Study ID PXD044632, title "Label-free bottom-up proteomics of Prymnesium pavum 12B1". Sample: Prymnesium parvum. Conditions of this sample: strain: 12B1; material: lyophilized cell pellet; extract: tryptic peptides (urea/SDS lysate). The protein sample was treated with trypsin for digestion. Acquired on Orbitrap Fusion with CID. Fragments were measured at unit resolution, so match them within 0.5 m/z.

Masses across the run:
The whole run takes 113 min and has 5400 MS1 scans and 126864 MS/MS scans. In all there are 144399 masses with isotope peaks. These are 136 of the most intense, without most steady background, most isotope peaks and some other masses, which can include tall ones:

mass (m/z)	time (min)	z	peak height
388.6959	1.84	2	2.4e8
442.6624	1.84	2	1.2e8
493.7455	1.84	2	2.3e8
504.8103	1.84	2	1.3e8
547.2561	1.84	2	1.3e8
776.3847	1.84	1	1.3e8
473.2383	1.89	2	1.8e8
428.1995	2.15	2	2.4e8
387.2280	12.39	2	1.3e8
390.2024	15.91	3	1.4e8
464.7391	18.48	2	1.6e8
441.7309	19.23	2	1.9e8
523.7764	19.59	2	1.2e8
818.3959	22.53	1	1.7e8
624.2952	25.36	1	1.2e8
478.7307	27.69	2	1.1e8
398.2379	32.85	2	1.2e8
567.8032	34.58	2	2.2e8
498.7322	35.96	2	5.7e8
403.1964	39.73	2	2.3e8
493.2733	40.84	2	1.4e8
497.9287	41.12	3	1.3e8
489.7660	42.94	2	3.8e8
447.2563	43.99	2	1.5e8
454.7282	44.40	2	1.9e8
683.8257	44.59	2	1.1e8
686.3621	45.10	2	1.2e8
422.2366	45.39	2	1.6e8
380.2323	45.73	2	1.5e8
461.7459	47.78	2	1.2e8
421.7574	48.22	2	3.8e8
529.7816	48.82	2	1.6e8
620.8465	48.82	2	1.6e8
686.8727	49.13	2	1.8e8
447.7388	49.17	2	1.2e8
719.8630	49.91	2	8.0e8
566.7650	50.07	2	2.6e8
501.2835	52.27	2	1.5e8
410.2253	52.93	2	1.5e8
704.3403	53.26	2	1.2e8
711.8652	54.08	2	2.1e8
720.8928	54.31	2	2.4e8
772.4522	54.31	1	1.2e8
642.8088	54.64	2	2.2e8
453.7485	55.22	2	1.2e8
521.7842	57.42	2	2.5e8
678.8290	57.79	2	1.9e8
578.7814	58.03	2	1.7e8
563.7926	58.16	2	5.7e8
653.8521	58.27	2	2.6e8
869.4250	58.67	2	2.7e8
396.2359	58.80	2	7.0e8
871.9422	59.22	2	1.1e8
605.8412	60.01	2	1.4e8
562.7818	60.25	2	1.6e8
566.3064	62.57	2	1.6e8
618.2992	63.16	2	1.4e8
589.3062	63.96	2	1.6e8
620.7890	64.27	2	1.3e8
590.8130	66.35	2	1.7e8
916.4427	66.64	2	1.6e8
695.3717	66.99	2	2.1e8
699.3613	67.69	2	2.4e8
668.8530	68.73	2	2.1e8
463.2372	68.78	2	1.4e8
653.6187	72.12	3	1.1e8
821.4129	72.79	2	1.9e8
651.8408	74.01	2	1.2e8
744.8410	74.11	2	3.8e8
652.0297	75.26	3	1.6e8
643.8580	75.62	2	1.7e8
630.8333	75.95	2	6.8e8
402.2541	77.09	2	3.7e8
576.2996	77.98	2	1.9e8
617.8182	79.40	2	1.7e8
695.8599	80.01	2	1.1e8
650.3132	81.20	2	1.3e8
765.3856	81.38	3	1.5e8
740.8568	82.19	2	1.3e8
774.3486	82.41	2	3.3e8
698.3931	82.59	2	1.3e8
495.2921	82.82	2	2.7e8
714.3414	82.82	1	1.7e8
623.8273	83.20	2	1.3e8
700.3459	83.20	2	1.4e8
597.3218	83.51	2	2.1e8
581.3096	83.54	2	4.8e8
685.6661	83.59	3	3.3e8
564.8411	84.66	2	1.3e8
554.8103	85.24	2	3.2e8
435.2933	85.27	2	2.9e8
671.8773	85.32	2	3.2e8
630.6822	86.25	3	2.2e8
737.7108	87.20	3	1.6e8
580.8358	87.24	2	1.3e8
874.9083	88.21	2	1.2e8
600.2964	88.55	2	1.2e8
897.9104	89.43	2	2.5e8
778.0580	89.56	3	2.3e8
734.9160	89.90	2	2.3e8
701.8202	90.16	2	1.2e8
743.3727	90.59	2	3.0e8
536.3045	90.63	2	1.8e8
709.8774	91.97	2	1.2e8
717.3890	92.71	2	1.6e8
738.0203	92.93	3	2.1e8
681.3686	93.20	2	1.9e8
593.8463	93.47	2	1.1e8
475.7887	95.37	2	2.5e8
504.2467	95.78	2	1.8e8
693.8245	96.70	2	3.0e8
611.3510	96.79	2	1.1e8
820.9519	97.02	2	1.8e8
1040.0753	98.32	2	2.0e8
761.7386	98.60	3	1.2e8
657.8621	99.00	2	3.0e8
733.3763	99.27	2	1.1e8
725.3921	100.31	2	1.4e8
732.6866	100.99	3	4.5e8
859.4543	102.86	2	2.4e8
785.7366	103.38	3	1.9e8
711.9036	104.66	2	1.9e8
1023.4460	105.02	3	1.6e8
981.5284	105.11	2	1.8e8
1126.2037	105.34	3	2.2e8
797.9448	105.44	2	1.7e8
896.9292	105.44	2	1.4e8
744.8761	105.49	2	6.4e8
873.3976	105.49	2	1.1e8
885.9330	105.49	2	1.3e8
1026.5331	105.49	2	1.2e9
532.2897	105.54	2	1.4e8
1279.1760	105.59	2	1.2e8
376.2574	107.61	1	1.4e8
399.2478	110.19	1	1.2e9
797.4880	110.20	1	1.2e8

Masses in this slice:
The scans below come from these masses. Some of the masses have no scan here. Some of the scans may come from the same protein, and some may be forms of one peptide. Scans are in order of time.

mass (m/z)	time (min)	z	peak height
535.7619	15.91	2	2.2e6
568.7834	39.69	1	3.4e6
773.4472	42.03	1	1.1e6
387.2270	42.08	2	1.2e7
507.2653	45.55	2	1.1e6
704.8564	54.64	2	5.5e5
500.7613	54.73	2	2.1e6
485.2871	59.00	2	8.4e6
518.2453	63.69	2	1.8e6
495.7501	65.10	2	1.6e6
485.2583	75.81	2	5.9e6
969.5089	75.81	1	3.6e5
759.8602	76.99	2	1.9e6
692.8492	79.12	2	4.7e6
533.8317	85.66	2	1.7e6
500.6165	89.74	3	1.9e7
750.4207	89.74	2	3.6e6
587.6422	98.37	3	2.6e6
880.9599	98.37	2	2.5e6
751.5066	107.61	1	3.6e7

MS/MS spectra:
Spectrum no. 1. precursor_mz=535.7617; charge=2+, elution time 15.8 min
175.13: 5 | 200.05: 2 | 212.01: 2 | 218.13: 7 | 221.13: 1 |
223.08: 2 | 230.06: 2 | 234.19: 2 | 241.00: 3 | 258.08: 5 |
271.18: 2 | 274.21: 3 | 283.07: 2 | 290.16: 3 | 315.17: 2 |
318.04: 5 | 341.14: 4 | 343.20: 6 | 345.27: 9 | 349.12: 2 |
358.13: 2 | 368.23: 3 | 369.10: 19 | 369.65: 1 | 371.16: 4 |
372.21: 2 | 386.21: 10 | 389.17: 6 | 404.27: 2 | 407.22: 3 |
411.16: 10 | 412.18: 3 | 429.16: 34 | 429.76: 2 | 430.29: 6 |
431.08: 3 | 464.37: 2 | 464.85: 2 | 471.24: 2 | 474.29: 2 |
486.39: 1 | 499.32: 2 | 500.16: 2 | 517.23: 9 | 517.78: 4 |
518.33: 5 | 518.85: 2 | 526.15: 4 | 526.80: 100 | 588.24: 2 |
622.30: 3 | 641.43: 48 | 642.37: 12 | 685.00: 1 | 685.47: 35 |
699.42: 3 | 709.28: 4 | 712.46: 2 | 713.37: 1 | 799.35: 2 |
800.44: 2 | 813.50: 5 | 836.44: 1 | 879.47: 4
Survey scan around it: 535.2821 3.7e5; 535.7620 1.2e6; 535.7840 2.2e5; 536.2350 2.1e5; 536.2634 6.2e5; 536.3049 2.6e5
ID: QEQPNEAVR, 99%
Source protein: Importin N-terminal domain-containing protein (AB1Y20_006928, A0AB34IZT8)
Fragment matches: prec-H2O 2+ (526.80) | y6 (685.47) | b3-NH3 (369.10) | b3 (386.21) | y3 (345.27) | y6 2+ (343.20) | y1 (175.13) | y7 (813.50) | b2 (258.08) | b8-NH3 (879.47) | b6-NH3 (709.28) | y2 (274.21) | b3-H2O (368.23) | y7 2+ (407.22) | a3 (358.13)

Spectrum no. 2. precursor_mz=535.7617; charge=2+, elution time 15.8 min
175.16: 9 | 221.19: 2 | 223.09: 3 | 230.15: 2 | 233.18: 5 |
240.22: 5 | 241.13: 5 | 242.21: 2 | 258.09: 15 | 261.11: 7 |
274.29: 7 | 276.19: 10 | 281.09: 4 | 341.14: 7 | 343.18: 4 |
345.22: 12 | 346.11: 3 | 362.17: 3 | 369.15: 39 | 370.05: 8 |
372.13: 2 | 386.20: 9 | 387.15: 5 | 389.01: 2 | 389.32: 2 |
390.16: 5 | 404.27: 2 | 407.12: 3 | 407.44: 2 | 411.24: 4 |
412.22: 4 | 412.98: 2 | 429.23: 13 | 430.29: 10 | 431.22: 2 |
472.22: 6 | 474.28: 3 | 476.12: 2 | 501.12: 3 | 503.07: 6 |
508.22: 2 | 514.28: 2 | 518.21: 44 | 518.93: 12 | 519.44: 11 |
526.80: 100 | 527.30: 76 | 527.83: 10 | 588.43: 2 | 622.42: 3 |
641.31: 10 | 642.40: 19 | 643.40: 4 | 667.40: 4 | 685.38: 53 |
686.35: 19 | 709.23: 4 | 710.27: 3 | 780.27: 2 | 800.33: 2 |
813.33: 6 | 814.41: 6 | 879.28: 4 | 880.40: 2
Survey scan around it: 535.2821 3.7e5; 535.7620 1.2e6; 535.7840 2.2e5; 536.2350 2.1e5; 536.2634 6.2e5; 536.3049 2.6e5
The same precursor as scan 1 and at about the same time. The peaks in common include scan 1's b2, b3, y1, y2, y3, y6 and y6 2+.
ID: QEQPNEAVR, 99%
Source protein: Importin N-terminal domain-containing protein (AB1Y20_006928, A0AB34IZT8)
Fragment matches: prec-H2O 2+ (526.80) | y6 (685.38) | b3-NH3 (369.15) | y6 isotope (686.35) | b2 (258.09) | y3 (345.22) | y1 (175.16) | b3 (386.20) | b3-NH3 isotope (370.05) | y2 (274.29) | b2-H2O (240.22) | b6-NH3 (709.23) | y6-H2O (667.40) | y6 2+ (343.18) | y4 (474.28) | b7-NH3 (780.27) | a2 (230.15)

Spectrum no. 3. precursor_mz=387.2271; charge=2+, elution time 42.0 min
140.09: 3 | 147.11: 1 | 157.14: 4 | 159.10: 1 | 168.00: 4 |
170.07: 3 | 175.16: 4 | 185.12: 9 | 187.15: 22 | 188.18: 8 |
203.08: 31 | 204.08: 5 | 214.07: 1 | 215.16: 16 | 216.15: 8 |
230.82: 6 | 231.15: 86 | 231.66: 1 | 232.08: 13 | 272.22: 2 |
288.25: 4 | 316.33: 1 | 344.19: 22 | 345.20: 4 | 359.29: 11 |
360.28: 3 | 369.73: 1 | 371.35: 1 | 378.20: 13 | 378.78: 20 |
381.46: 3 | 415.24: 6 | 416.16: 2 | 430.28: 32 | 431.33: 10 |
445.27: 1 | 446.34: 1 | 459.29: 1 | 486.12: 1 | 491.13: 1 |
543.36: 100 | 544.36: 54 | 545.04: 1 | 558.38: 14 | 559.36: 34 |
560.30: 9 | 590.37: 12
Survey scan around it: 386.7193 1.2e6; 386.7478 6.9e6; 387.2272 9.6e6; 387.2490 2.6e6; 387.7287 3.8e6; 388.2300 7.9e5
ID: TELAALR, 98%
Source protein: 60S ribosomal protein L35 (AB1Y20_022697, A0AB34JJK4)
Fragment matches: y5 (543.36) | b2 (231.15) | y4 (430.28) | a2 (203.08) | b3 (344.19) | prec-H2O 2+ (378.20) | y3 (359.29) | y4 isotope (431.33) | b4 (415.24) | y2 (288.25) | y1 (175.16) | y1-H2O (157.14) | y3 isotope (360.28) | b4 isotope (416.16)

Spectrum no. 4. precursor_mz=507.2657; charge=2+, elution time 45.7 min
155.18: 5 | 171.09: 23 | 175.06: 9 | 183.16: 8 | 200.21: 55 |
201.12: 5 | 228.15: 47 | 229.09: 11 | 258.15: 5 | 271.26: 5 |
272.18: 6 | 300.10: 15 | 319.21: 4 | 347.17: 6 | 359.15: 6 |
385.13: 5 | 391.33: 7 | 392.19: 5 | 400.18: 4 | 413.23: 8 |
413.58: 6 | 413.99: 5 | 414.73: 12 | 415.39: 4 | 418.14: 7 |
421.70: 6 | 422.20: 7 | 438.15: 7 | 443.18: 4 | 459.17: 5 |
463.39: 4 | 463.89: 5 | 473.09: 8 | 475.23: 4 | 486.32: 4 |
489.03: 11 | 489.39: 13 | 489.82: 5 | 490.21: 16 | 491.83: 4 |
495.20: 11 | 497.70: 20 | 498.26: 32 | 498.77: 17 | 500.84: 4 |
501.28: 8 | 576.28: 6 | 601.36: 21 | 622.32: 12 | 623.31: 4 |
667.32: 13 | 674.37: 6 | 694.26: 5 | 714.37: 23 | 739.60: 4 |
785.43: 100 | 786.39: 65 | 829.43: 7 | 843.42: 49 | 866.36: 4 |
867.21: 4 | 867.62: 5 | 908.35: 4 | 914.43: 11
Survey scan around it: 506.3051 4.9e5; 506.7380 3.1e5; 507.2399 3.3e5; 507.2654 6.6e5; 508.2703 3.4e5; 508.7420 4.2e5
ID: VAELYYQK, 99%
Source protein: Importin N-terminal domain-containing protein (AB1Y20_006928, A0AB34IZT8)
Fragment matches: y6 (843.42) | prec-H2O 2+ (498.26) | y5 (714.37) | b2 (171.09) | y4 (601.36) | b3 (300.10) | y7 (914.43) | b4 (413.23) | y3 (438.15) | y6 2+ (422.20) | a3 (272.18) | b5 (576.28) | y2-NH3 (258.15)

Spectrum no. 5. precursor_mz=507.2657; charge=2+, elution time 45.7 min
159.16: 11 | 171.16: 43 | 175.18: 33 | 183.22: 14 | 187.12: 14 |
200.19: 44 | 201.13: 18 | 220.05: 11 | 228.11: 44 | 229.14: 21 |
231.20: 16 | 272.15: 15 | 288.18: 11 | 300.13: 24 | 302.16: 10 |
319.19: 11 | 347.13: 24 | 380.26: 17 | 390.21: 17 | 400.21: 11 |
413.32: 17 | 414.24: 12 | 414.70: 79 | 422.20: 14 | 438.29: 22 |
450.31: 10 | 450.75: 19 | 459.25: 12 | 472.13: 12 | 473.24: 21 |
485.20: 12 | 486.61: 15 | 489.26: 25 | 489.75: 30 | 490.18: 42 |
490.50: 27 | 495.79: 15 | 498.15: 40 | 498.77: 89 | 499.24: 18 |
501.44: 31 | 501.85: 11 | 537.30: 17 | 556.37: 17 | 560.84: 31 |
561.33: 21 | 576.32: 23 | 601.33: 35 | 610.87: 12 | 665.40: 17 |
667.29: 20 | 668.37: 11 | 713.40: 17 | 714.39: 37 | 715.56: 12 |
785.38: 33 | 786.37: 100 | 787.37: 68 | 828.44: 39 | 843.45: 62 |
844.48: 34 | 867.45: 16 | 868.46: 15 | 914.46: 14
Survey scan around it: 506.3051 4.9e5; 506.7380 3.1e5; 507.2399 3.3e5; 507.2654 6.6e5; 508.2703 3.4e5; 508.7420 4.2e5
Same precursor as scan 4 and at about the same time. Shared peaks include scan 4's b4, b5, y3, y4, y5, y6, y6 2+ and y7.
ID: VAELYYQK, 99%
Source protein: Importin N-terminal domain-containing protein (AB1Y20_006928, A0AB34IZT8)
Fragment matches: y6 (843.45) | b2 (171.16) | prec-H2O 2+ (498.15) | y5 (714.39) | y4 (601.33) | y6 isotope (844.48) | b3 (300.13) | b5 (576.32) | y3 (438.29) | b4 (413.32) | b7 (867.45) | a3 (272.15) | y6 2+ (422.20) | y7 (914.46) | y5 isotope (715.56)

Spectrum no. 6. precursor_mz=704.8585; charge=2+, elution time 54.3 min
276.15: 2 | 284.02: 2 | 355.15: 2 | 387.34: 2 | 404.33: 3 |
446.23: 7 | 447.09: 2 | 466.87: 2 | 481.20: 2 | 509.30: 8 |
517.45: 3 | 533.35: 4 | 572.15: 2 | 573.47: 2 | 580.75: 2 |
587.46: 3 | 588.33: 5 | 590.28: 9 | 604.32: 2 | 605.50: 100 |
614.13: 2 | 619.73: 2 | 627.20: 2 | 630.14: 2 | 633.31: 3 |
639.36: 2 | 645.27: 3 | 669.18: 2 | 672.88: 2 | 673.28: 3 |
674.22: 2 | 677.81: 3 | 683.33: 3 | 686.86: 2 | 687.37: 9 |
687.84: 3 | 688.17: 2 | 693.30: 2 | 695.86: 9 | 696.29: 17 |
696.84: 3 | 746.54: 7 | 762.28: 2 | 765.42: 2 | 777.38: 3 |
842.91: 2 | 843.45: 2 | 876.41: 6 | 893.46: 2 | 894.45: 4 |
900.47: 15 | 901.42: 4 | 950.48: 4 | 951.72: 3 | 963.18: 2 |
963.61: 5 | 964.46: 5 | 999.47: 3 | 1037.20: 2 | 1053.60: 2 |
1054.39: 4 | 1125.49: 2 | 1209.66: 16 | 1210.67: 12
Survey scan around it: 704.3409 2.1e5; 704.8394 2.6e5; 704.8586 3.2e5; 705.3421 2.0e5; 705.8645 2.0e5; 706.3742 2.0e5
ID: AQPLVGM[Oxidation]YSPTTK, 99%
Source protein: protein disulfide-isomerase (AB1Y20_018776, A0AB34JT38)
Fragment matches: y11 2+ (605.50) | y11 (1209.66) | y8 (900.47) | y11 isotope (1210.67) | prec-H2O 2+ (695.86) | b5 (509.30) | y4 (446.23) | b8 (876.41) | b9 (963.61) | y8 isotope (901.42) | y5 (533.35) | y9 (999.47) | y7 (843.45) | y4 isotope (447.09)

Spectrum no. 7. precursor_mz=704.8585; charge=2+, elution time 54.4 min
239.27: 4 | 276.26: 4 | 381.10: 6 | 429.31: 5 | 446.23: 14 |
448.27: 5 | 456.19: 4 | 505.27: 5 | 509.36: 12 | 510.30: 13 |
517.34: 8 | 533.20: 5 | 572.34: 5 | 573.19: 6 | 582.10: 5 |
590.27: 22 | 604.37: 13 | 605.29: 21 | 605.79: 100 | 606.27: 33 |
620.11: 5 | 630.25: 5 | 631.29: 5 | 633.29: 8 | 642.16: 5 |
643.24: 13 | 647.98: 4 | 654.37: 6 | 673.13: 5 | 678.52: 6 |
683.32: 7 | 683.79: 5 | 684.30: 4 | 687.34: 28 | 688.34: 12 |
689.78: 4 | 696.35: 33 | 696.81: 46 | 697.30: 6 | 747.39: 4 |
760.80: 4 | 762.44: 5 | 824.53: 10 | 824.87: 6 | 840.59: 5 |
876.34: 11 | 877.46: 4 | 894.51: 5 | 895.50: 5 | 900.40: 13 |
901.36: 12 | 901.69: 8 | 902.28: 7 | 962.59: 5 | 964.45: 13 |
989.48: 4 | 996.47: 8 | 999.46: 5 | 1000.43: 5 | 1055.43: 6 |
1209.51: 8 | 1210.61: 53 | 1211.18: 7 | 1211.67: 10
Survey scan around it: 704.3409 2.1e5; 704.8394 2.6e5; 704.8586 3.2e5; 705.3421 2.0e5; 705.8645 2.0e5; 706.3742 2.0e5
Same precursor as scan 6 and at about the same time. Shared peaks include that scan's b5, b8, y4, y5, y8, y9, y11 and y11 2+.
ID: AQPLVGM[Oxidation]YSPTTK, 90%
Source protein: protein disulfide-isomerase (AB1Y20_018776, A0AB34JT38)
Fragment matches: y11 2+ (605.79) | prec-NH3 2+ (696.81) | y6 (696.35) | y4 (446.23) | y8 (900.40) | b5 (509.36) | b8 (876.34) | y11 (1209.51) | y5 (533.20) | y4-NH3 (429.31) | y9 (999.46) | b8 isotope (877.46)

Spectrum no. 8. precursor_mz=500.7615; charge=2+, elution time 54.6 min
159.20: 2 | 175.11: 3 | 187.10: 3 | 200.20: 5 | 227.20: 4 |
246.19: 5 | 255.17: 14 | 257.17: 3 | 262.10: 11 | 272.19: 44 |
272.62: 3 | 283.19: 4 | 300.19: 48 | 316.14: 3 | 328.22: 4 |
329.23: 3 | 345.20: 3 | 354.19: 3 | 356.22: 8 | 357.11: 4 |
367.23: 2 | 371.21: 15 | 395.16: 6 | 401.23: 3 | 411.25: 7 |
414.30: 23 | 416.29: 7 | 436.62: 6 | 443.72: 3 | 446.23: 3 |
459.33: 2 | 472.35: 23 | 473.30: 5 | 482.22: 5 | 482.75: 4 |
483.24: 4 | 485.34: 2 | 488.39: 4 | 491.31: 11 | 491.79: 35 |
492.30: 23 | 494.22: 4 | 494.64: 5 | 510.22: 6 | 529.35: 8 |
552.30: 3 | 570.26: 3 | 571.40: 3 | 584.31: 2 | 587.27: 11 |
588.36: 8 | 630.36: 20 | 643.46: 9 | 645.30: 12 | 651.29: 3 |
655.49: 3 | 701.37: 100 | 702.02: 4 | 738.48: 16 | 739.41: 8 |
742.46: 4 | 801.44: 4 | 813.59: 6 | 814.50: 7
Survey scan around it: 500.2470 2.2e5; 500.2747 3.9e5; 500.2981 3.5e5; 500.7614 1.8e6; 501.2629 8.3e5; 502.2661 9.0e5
ID: WLATDPAAR, 99%
Source protein: Importin N-terminal domain-containing protein (AB1Y20_006928, A0AB34IZT8)
Fragment matches: y7 (701.37) | b2 (300.19) | a2 (272.19) | prec-H2O 2+ (491.79) | b4 (472.35) | y4 (414.30) | y6 (630.36) | b3 (371.21) | b5 (587.27) | y5 (529.35) | y8 (814.50) | b4 isotope (473.30) | y2 (246.19) | y1 (175.11)

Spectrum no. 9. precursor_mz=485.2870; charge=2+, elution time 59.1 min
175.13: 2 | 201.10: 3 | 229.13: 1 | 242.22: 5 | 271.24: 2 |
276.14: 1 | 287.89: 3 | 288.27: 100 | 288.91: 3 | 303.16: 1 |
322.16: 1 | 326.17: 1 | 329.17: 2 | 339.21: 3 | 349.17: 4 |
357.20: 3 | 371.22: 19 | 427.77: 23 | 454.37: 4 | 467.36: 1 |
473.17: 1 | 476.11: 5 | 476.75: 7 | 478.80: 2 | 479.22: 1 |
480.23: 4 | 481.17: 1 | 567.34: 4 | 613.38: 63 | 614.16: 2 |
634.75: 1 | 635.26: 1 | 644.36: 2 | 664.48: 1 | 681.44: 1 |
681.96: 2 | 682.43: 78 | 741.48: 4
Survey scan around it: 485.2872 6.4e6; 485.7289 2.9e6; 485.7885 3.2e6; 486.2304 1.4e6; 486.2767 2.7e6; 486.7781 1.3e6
ID: DLKPLDLR, 99%
Source protein: 60S ribosomal protein L35 (AB1Y20_022697, A0AB34JJK4)
Fragment matches: y2 (288.27) | b6 (682.43) | y5 (613.38) | y7 2+ (427.77) | y6 2+ (371.22) | b5 (567.34) | y6 (741.48) | b4 (454.37) | b3-H2O (339.21) | b3 (357.20) | a2 (201.10) | y1 (175.13)

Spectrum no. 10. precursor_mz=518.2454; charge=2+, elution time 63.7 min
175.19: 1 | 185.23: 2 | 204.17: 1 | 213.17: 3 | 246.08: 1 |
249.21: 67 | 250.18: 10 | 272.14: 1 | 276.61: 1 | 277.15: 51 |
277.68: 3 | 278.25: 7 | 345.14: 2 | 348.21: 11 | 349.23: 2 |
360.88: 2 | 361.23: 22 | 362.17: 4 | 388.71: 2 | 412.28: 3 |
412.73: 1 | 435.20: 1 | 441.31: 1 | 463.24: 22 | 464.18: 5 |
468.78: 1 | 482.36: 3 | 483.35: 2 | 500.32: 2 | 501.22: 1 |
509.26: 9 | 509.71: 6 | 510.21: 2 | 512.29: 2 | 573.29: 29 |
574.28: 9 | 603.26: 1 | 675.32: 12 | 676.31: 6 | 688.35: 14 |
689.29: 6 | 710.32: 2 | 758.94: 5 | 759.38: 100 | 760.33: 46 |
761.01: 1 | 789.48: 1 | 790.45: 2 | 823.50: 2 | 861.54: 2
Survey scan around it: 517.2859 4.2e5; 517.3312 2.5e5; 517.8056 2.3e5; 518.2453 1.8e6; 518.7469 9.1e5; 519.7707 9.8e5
ID: YIADPDWR, 99%
Source protein: Importin N-terminal domain-containing protein (AB1Y20_006928, A0AB34IZT8)
Fragment matches: y6 (759.38) | a2 (249.21) | b2 (277.15) | y6 isotope (760.33) | y4 (573.29) | y2 (361.23) | b4 (463.24) | y5 (688.35) | b6 (675.32) | b3 (348.21) | prec-H2O 2+ (509.26) | y4 isotope (574.28) | y5 isotope (689.29) | b6 isotope (676.31) | b4 isotope (464.18) | y2 isotope (362.17) | y1 (175.19)

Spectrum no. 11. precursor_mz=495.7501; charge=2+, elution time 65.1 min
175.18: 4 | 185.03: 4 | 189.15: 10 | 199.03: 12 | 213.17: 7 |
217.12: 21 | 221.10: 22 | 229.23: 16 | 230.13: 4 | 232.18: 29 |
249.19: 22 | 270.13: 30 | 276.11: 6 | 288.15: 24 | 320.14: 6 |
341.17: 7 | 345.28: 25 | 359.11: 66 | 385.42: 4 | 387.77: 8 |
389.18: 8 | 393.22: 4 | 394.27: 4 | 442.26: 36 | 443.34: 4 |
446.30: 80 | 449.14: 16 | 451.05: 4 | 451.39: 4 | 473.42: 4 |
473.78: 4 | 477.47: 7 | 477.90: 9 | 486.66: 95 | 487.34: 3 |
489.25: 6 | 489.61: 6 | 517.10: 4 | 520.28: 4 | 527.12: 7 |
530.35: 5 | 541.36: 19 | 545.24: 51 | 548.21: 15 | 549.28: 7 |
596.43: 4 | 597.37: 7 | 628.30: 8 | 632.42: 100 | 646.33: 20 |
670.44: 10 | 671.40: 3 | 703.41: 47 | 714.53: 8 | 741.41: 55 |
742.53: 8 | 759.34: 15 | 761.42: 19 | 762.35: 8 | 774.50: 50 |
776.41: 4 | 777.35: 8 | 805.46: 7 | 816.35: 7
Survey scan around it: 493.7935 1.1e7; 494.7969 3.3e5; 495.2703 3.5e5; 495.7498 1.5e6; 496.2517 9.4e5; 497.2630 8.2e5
ID: DTAAWTIGR, 99%
Source protein: Importin N-terminal domain-containing protein (AB1Y20_006928, A0AB34IZT8)
Fragment matches: y5 (632.42) | prec-H2O 2+ (486.66) | y4 (446.30) | b4 (359.11) | b7-H2O (741.41) | b5 (545.24) | y7 (774.50) | y6 (703.41) | b3-H2O (270.13) | y2 (232.18) | y3 (345.28) | b3 (288.15) | b2 (217.12) | b6 (646.33) | b7 (759.34) | b2-H2O (199.03) | a2 (189.15) | b7-H2O isotope (742.53) | y7 2+ (387.77) | b6-H2O (628.30) | b4-H2O (341.17) | b8 (816.35) | y1 (175.18)

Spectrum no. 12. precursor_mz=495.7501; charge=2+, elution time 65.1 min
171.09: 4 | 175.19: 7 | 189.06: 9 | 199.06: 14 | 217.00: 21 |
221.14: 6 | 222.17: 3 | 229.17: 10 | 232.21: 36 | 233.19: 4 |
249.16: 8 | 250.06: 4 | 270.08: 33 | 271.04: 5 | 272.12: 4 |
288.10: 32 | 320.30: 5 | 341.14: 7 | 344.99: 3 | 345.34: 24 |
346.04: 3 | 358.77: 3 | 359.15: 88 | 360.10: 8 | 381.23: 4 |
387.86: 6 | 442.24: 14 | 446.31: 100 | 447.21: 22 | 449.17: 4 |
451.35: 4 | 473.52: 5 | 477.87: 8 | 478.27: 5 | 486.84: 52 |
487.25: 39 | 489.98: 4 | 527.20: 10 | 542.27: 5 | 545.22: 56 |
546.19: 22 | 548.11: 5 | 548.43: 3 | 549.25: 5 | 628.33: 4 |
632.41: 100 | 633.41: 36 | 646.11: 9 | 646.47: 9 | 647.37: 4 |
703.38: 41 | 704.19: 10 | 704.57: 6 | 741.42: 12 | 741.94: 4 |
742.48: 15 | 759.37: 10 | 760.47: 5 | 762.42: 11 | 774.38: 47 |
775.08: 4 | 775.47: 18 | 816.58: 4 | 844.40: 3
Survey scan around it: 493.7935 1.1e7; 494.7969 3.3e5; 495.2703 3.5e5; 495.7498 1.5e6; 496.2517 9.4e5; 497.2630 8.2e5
Same precursor as scan 11 and at about the same time. The peaks in common include that scan's b7, y1, y2, y3, y4, y5, y6 and y7.
ID: DTAAWTIGR, 99%
Source protein: Importin N-terminal domain-containing protein (AB1Y20_006928, A0AB34IZT8)
Fragment matches: y5 (632.41) | y4 (446.31) | b4 (359.15) | b5 (545.22) | prec-H2O 2+ (486.84) | y7 (774.38) | y6 (703.38) | y5 isotope (633.41) | y2 (232.21) | b3-H2O (270.08) | b3 (288.10) | y3 (345.34) | y4 isotope (447.21) | b5 isotope (546.19) | b2 (217.00) | b2-H2O (199.06) | b7-H2O (741.42) | y6 isotope (704.19) | b5-H2O (527.20) | b7 (759.37) | a2 (189.06) | b4 isotope (360.10) | b4-H2O (341.14) | y1 (175.19) | b7 isotope (760.47) | b6-H2O (628.33)

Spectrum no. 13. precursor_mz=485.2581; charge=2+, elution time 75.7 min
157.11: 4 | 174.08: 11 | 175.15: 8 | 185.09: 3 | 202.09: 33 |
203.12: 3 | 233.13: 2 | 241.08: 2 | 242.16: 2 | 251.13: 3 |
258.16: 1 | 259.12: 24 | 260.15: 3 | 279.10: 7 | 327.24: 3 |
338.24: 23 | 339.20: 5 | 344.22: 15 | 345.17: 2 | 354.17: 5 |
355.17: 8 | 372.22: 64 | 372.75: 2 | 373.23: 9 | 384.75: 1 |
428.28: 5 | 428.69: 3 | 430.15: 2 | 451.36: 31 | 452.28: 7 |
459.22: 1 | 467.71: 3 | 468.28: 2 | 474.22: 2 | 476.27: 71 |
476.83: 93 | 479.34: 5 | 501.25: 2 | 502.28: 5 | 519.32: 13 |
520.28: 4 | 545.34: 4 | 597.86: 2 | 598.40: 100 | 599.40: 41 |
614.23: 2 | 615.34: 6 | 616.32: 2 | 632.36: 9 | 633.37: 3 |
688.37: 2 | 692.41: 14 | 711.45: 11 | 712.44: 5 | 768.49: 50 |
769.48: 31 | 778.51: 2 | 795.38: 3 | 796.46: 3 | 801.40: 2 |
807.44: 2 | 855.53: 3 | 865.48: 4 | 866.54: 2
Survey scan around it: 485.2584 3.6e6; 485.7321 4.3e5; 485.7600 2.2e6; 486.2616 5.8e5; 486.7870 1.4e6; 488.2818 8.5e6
ID: NSGLFLYR, 99%
Source protein: protein disulfide-isomerase (AB1Y20_018776, A0AB34JT38)
Fragment matches: y4 (598.40) | prec-H2O 2+ (476.27) | b4 (372.22) | y6 (768.49) | y4 isotope (599.40) | b2 (202.09) | y6 isotope (769.48) | y3 (451.36) | b3 (259.12) | y2 (338.24) | a4 (344.22) | b5 (519.32) | y5 (711.45) | a2 (174.08) | b6 (632.36) | y1 (175.15) | b4-NH3 (355.17) | y3 isotope (452.28) | b6-NH3 (615.34) | y5 isotope (712.44) | b4-H2O (354.17) | y7 2+ (428.28) | b5-NH3 (502.28) | y1-H2O (157.11) | b5 isotope (520.28) | b2-NH3 (185.09) | b6 isotope (633.37) | y7 (855.53) | b7 (795.38) | b3-H2O (241.08) | b5-H2O (501.25) | b7-NH3 (778.51) | b6-NH3 isotope (616.32)

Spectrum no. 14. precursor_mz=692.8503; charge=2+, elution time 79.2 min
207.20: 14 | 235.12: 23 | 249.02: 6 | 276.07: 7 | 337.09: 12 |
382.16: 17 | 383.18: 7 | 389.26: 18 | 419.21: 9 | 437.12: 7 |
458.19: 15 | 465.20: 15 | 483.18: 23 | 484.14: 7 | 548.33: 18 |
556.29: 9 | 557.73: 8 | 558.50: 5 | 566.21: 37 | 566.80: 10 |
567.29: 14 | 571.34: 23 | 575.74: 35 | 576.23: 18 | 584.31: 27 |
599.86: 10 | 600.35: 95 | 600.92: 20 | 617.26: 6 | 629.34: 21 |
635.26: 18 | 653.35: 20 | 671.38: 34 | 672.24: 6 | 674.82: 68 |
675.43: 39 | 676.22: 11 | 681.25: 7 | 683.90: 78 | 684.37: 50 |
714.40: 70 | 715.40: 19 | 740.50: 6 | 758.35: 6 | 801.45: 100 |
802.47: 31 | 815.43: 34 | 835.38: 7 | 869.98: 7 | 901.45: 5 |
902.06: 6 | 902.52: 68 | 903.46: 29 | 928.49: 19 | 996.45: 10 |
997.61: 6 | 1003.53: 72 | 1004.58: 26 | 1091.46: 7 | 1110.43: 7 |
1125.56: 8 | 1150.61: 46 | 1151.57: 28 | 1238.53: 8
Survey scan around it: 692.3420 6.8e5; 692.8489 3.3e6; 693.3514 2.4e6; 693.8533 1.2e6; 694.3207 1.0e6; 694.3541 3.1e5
ID: YAFTTSPEVLEK, 99%
Source protein: protein disulfide-isomerase (AB1Y20_018776, A0AB34JT38)
Fragment matches: y7 (801.45) | y5-NH3 (600.35) | prec-H2O 2+ (683.90) | y9 (1003.53) | y6 (714.40) | y8 (902.52) | y10 (1150.61) | b5-H2O (566.21) | y10 2+ (575.74) | b6 (671.38) | y7 isotope (802.47) | y8 isotope (903.46) | y10 isotope (1151.57) | b5 (584.31) | y9 isotope (1004.58) | b2 (235.12) | b4 (483.18) | b6-H2O (653.35) | y6 isotope (715.40) | y3 (389.26) | b3 (382.16) | b4-H2O (465.20) | a2 (207.20) | y10-H2O 2+ (566.80) | b9 (996.45) | a5 (556.29) | b11 (1238.53) | b4 isotope (484.14) | b10-H2O (1091.46) | y2 (276.07) | b6 isotope (672.24) | b9 isotope (997.61) | y5 (617.26)

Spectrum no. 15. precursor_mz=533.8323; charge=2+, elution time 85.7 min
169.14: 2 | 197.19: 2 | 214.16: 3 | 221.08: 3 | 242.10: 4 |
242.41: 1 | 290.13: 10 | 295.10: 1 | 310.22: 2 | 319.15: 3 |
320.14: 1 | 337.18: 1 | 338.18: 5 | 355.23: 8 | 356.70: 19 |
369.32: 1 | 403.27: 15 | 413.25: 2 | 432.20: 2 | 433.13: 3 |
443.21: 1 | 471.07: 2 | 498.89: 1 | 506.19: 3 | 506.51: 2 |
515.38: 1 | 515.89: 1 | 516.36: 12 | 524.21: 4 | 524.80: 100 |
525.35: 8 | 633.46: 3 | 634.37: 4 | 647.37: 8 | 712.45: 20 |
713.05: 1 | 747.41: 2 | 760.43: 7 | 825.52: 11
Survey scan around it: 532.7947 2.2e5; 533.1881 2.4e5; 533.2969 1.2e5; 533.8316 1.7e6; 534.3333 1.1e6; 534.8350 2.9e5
ID: QILPVIIDR, 99%
Source protein: Importin N-terminal domain-containing protein (AB1Y20_006928, A0AB34IZT8)
Fragment matches: prec-H2O 2+ (524.80) | y6 (712.45) | y6 2+ (356.70) | y3 (403.27) | y4 (516.36) | y7 (825.52) | y2 (290.13) | b6-NH3 (647.37) | b3 (355.23) | b7-NH3 (760.43) | b3-NH3 (338.18) | b2 (242.10) | a2 (214.16) | y7 2+ (413.25)

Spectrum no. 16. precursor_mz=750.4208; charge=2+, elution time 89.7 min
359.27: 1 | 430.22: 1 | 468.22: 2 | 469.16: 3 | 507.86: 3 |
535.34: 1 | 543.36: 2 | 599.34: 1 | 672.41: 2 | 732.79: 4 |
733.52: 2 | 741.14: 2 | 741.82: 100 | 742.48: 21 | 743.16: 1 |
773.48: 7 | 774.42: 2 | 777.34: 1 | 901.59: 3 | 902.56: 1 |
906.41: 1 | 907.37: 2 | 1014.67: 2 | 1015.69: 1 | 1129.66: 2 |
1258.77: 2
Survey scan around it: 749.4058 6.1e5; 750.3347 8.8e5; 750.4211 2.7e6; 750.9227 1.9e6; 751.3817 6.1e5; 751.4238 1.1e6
Relative to scan 3, this peptide measures about 726.39 Da heavier. The peaks in common include scan 3's y3 and y5. Shifted by that mass: that scan's y1 to 901.59 (y8 here), y2 to 1014.67 (y9 here).
ID: QLEDLKTELAALR, 99%
Source protein: 60S ribosomal protein L35 (AB1Y20_022697, A0AB34JJK4)
Fragment matches: prec-H2O 2+ (741.82) | y7 (773.48) | y8 (901.59) | y9 2+ (507.86) | b4-NH3 (469.16) | y9 (1014.67) | y5 (543.36) | y10 (1129.66) | y7 isotope (774.42) | b4-H2O (468.22) | y8 isotope (902.56) | y9 isotope (1015.69) | y3 (359.27) | b5 (599.34)

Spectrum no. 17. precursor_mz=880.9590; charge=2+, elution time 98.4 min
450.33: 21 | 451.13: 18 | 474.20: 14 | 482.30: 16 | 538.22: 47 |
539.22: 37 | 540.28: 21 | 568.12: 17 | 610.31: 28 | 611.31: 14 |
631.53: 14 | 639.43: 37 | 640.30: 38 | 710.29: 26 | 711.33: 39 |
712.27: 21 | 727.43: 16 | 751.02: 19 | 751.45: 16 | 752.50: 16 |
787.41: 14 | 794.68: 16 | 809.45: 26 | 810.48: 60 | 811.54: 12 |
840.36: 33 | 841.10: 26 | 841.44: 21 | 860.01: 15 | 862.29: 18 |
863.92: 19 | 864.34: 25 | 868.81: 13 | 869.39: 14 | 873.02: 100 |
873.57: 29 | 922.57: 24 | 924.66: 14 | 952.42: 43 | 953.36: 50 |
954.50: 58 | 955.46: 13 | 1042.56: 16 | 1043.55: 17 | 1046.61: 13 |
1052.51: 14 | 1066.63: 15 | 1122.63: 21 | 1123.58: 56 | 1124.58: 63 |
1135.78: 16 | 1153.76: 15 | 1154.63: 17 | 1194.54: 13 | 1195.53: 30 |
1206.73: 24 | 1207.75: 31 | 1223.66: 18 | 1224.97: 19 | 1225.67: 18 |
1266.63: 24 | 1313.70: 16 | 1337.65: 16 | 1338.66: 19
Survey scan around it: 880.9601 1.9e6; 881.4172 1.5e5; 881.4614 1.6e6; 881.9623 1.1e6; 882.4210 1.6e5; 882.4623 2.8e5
ID: AQILAAAGIIETASEM[Oxidation]R, 90%
Source protein: Uncharacterized protein (AB1Y20_018575, A0AB34JQB4)
Fragment matches: y4 (538.22) | y8 (952.42) | b7 (639.43) | y6 (710.29) | b9 (809.45) | b13-NH3 (1206.73) | b10 (922.57) | y10 (1122.63) | b13 (1223.66)

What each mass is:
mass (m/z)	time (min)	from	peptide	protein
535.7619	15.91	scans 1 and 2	QEQPNEAVR	Importin N-terminal domain-containing protein (A0AB34IZT8)
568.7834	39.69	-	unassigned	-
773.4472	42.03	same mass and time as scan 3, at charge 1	TELAALR	60S ribosomal protein L35 (A0AB34JJK4)
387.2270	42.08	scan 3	TELAALR	60S ribosomal protein L35 (A0AB34JJK4)
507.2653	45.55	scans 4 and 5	VAELYYQK	Importin N-terminal domain-containing protein (A0AB34IZT8)
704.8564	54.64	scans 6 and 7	AQPLVGM[Oxidation]YSPTTK	protein disulfide-isomerase (A0AB34JT38)
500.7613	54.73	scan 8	WLATDPAAR	Importin N-terminal domain-containing protein (A0AB34IZT8)
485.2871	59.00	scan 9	DLKPLDLR	60S ribosomal protein L35 (A0AB34JJK4)
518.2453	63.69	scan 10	YIADPDWR	Importin N-terminal domain-containing protein (A0AB34IZT8)
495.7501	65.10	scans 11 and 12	DTAAWTIGR	Importin N-terminal domain-containing protein (A0AB34IZT8)
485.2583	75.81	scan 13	NSGLFLYR	protein disulfide-isomerase (A0AB34JT38)
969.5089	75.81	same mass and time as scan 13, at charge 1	NSGLFLYR	protein disulfide-isomerase (A0AB34JT38)
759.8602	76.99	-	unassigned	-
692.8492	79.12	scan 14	YAFTTSPEVLEK	protein disulfide-isomerase (A0AB34JT38)
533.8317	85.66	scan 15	QILPVIIDR	Importin N-terminal domain-containing protein (A0AB34IZT8)
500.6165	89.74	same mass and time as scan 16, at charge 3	QLEDLKTELAALR	60S ribosomal protein L35 (A0AB34JJK4)
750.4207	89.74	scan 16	QLEDLKTELAALR	60S ribosomal protein L35 (A0AB34JJK4)
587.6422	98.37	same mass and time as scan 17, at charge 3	AQILAAAGIIETASEM[Oxidation]R	Uncharacterized protein (A0AB34JQB4)
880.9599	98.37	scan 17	AQILAAAGIIETASEM[Oxidation]R	Uncharacterized protein (A0AB34JQB4)
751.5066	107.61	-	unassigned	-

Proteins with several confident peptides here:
- Scans 1, 2, 4, 5, 8, 10, 11, 12 and 15: 6 peptides of Importin N-terminal domain-containing protein (AB1Y20_006928, A0AB34IZT8). These scans cover residues 80-88, 183-191, 244-251, 379-386, 431-439 and 558-566 of its 876 residues.
- Scans 3, 9 and 16: 3 peptides of 60S ribosomal protein L35 (AB1Y20_022697, A0AB34JJK4). These scans cover residues 19-31 and 76-83 of its 122 residues.
- Scans 6, 7, 13 and 14: 3 peptides of protein disulfide-isomerase (AB1Y20_018776, A0AB34JT38). These scans cover residues 135-146, 151-158 and 193-205 of its 348 residues.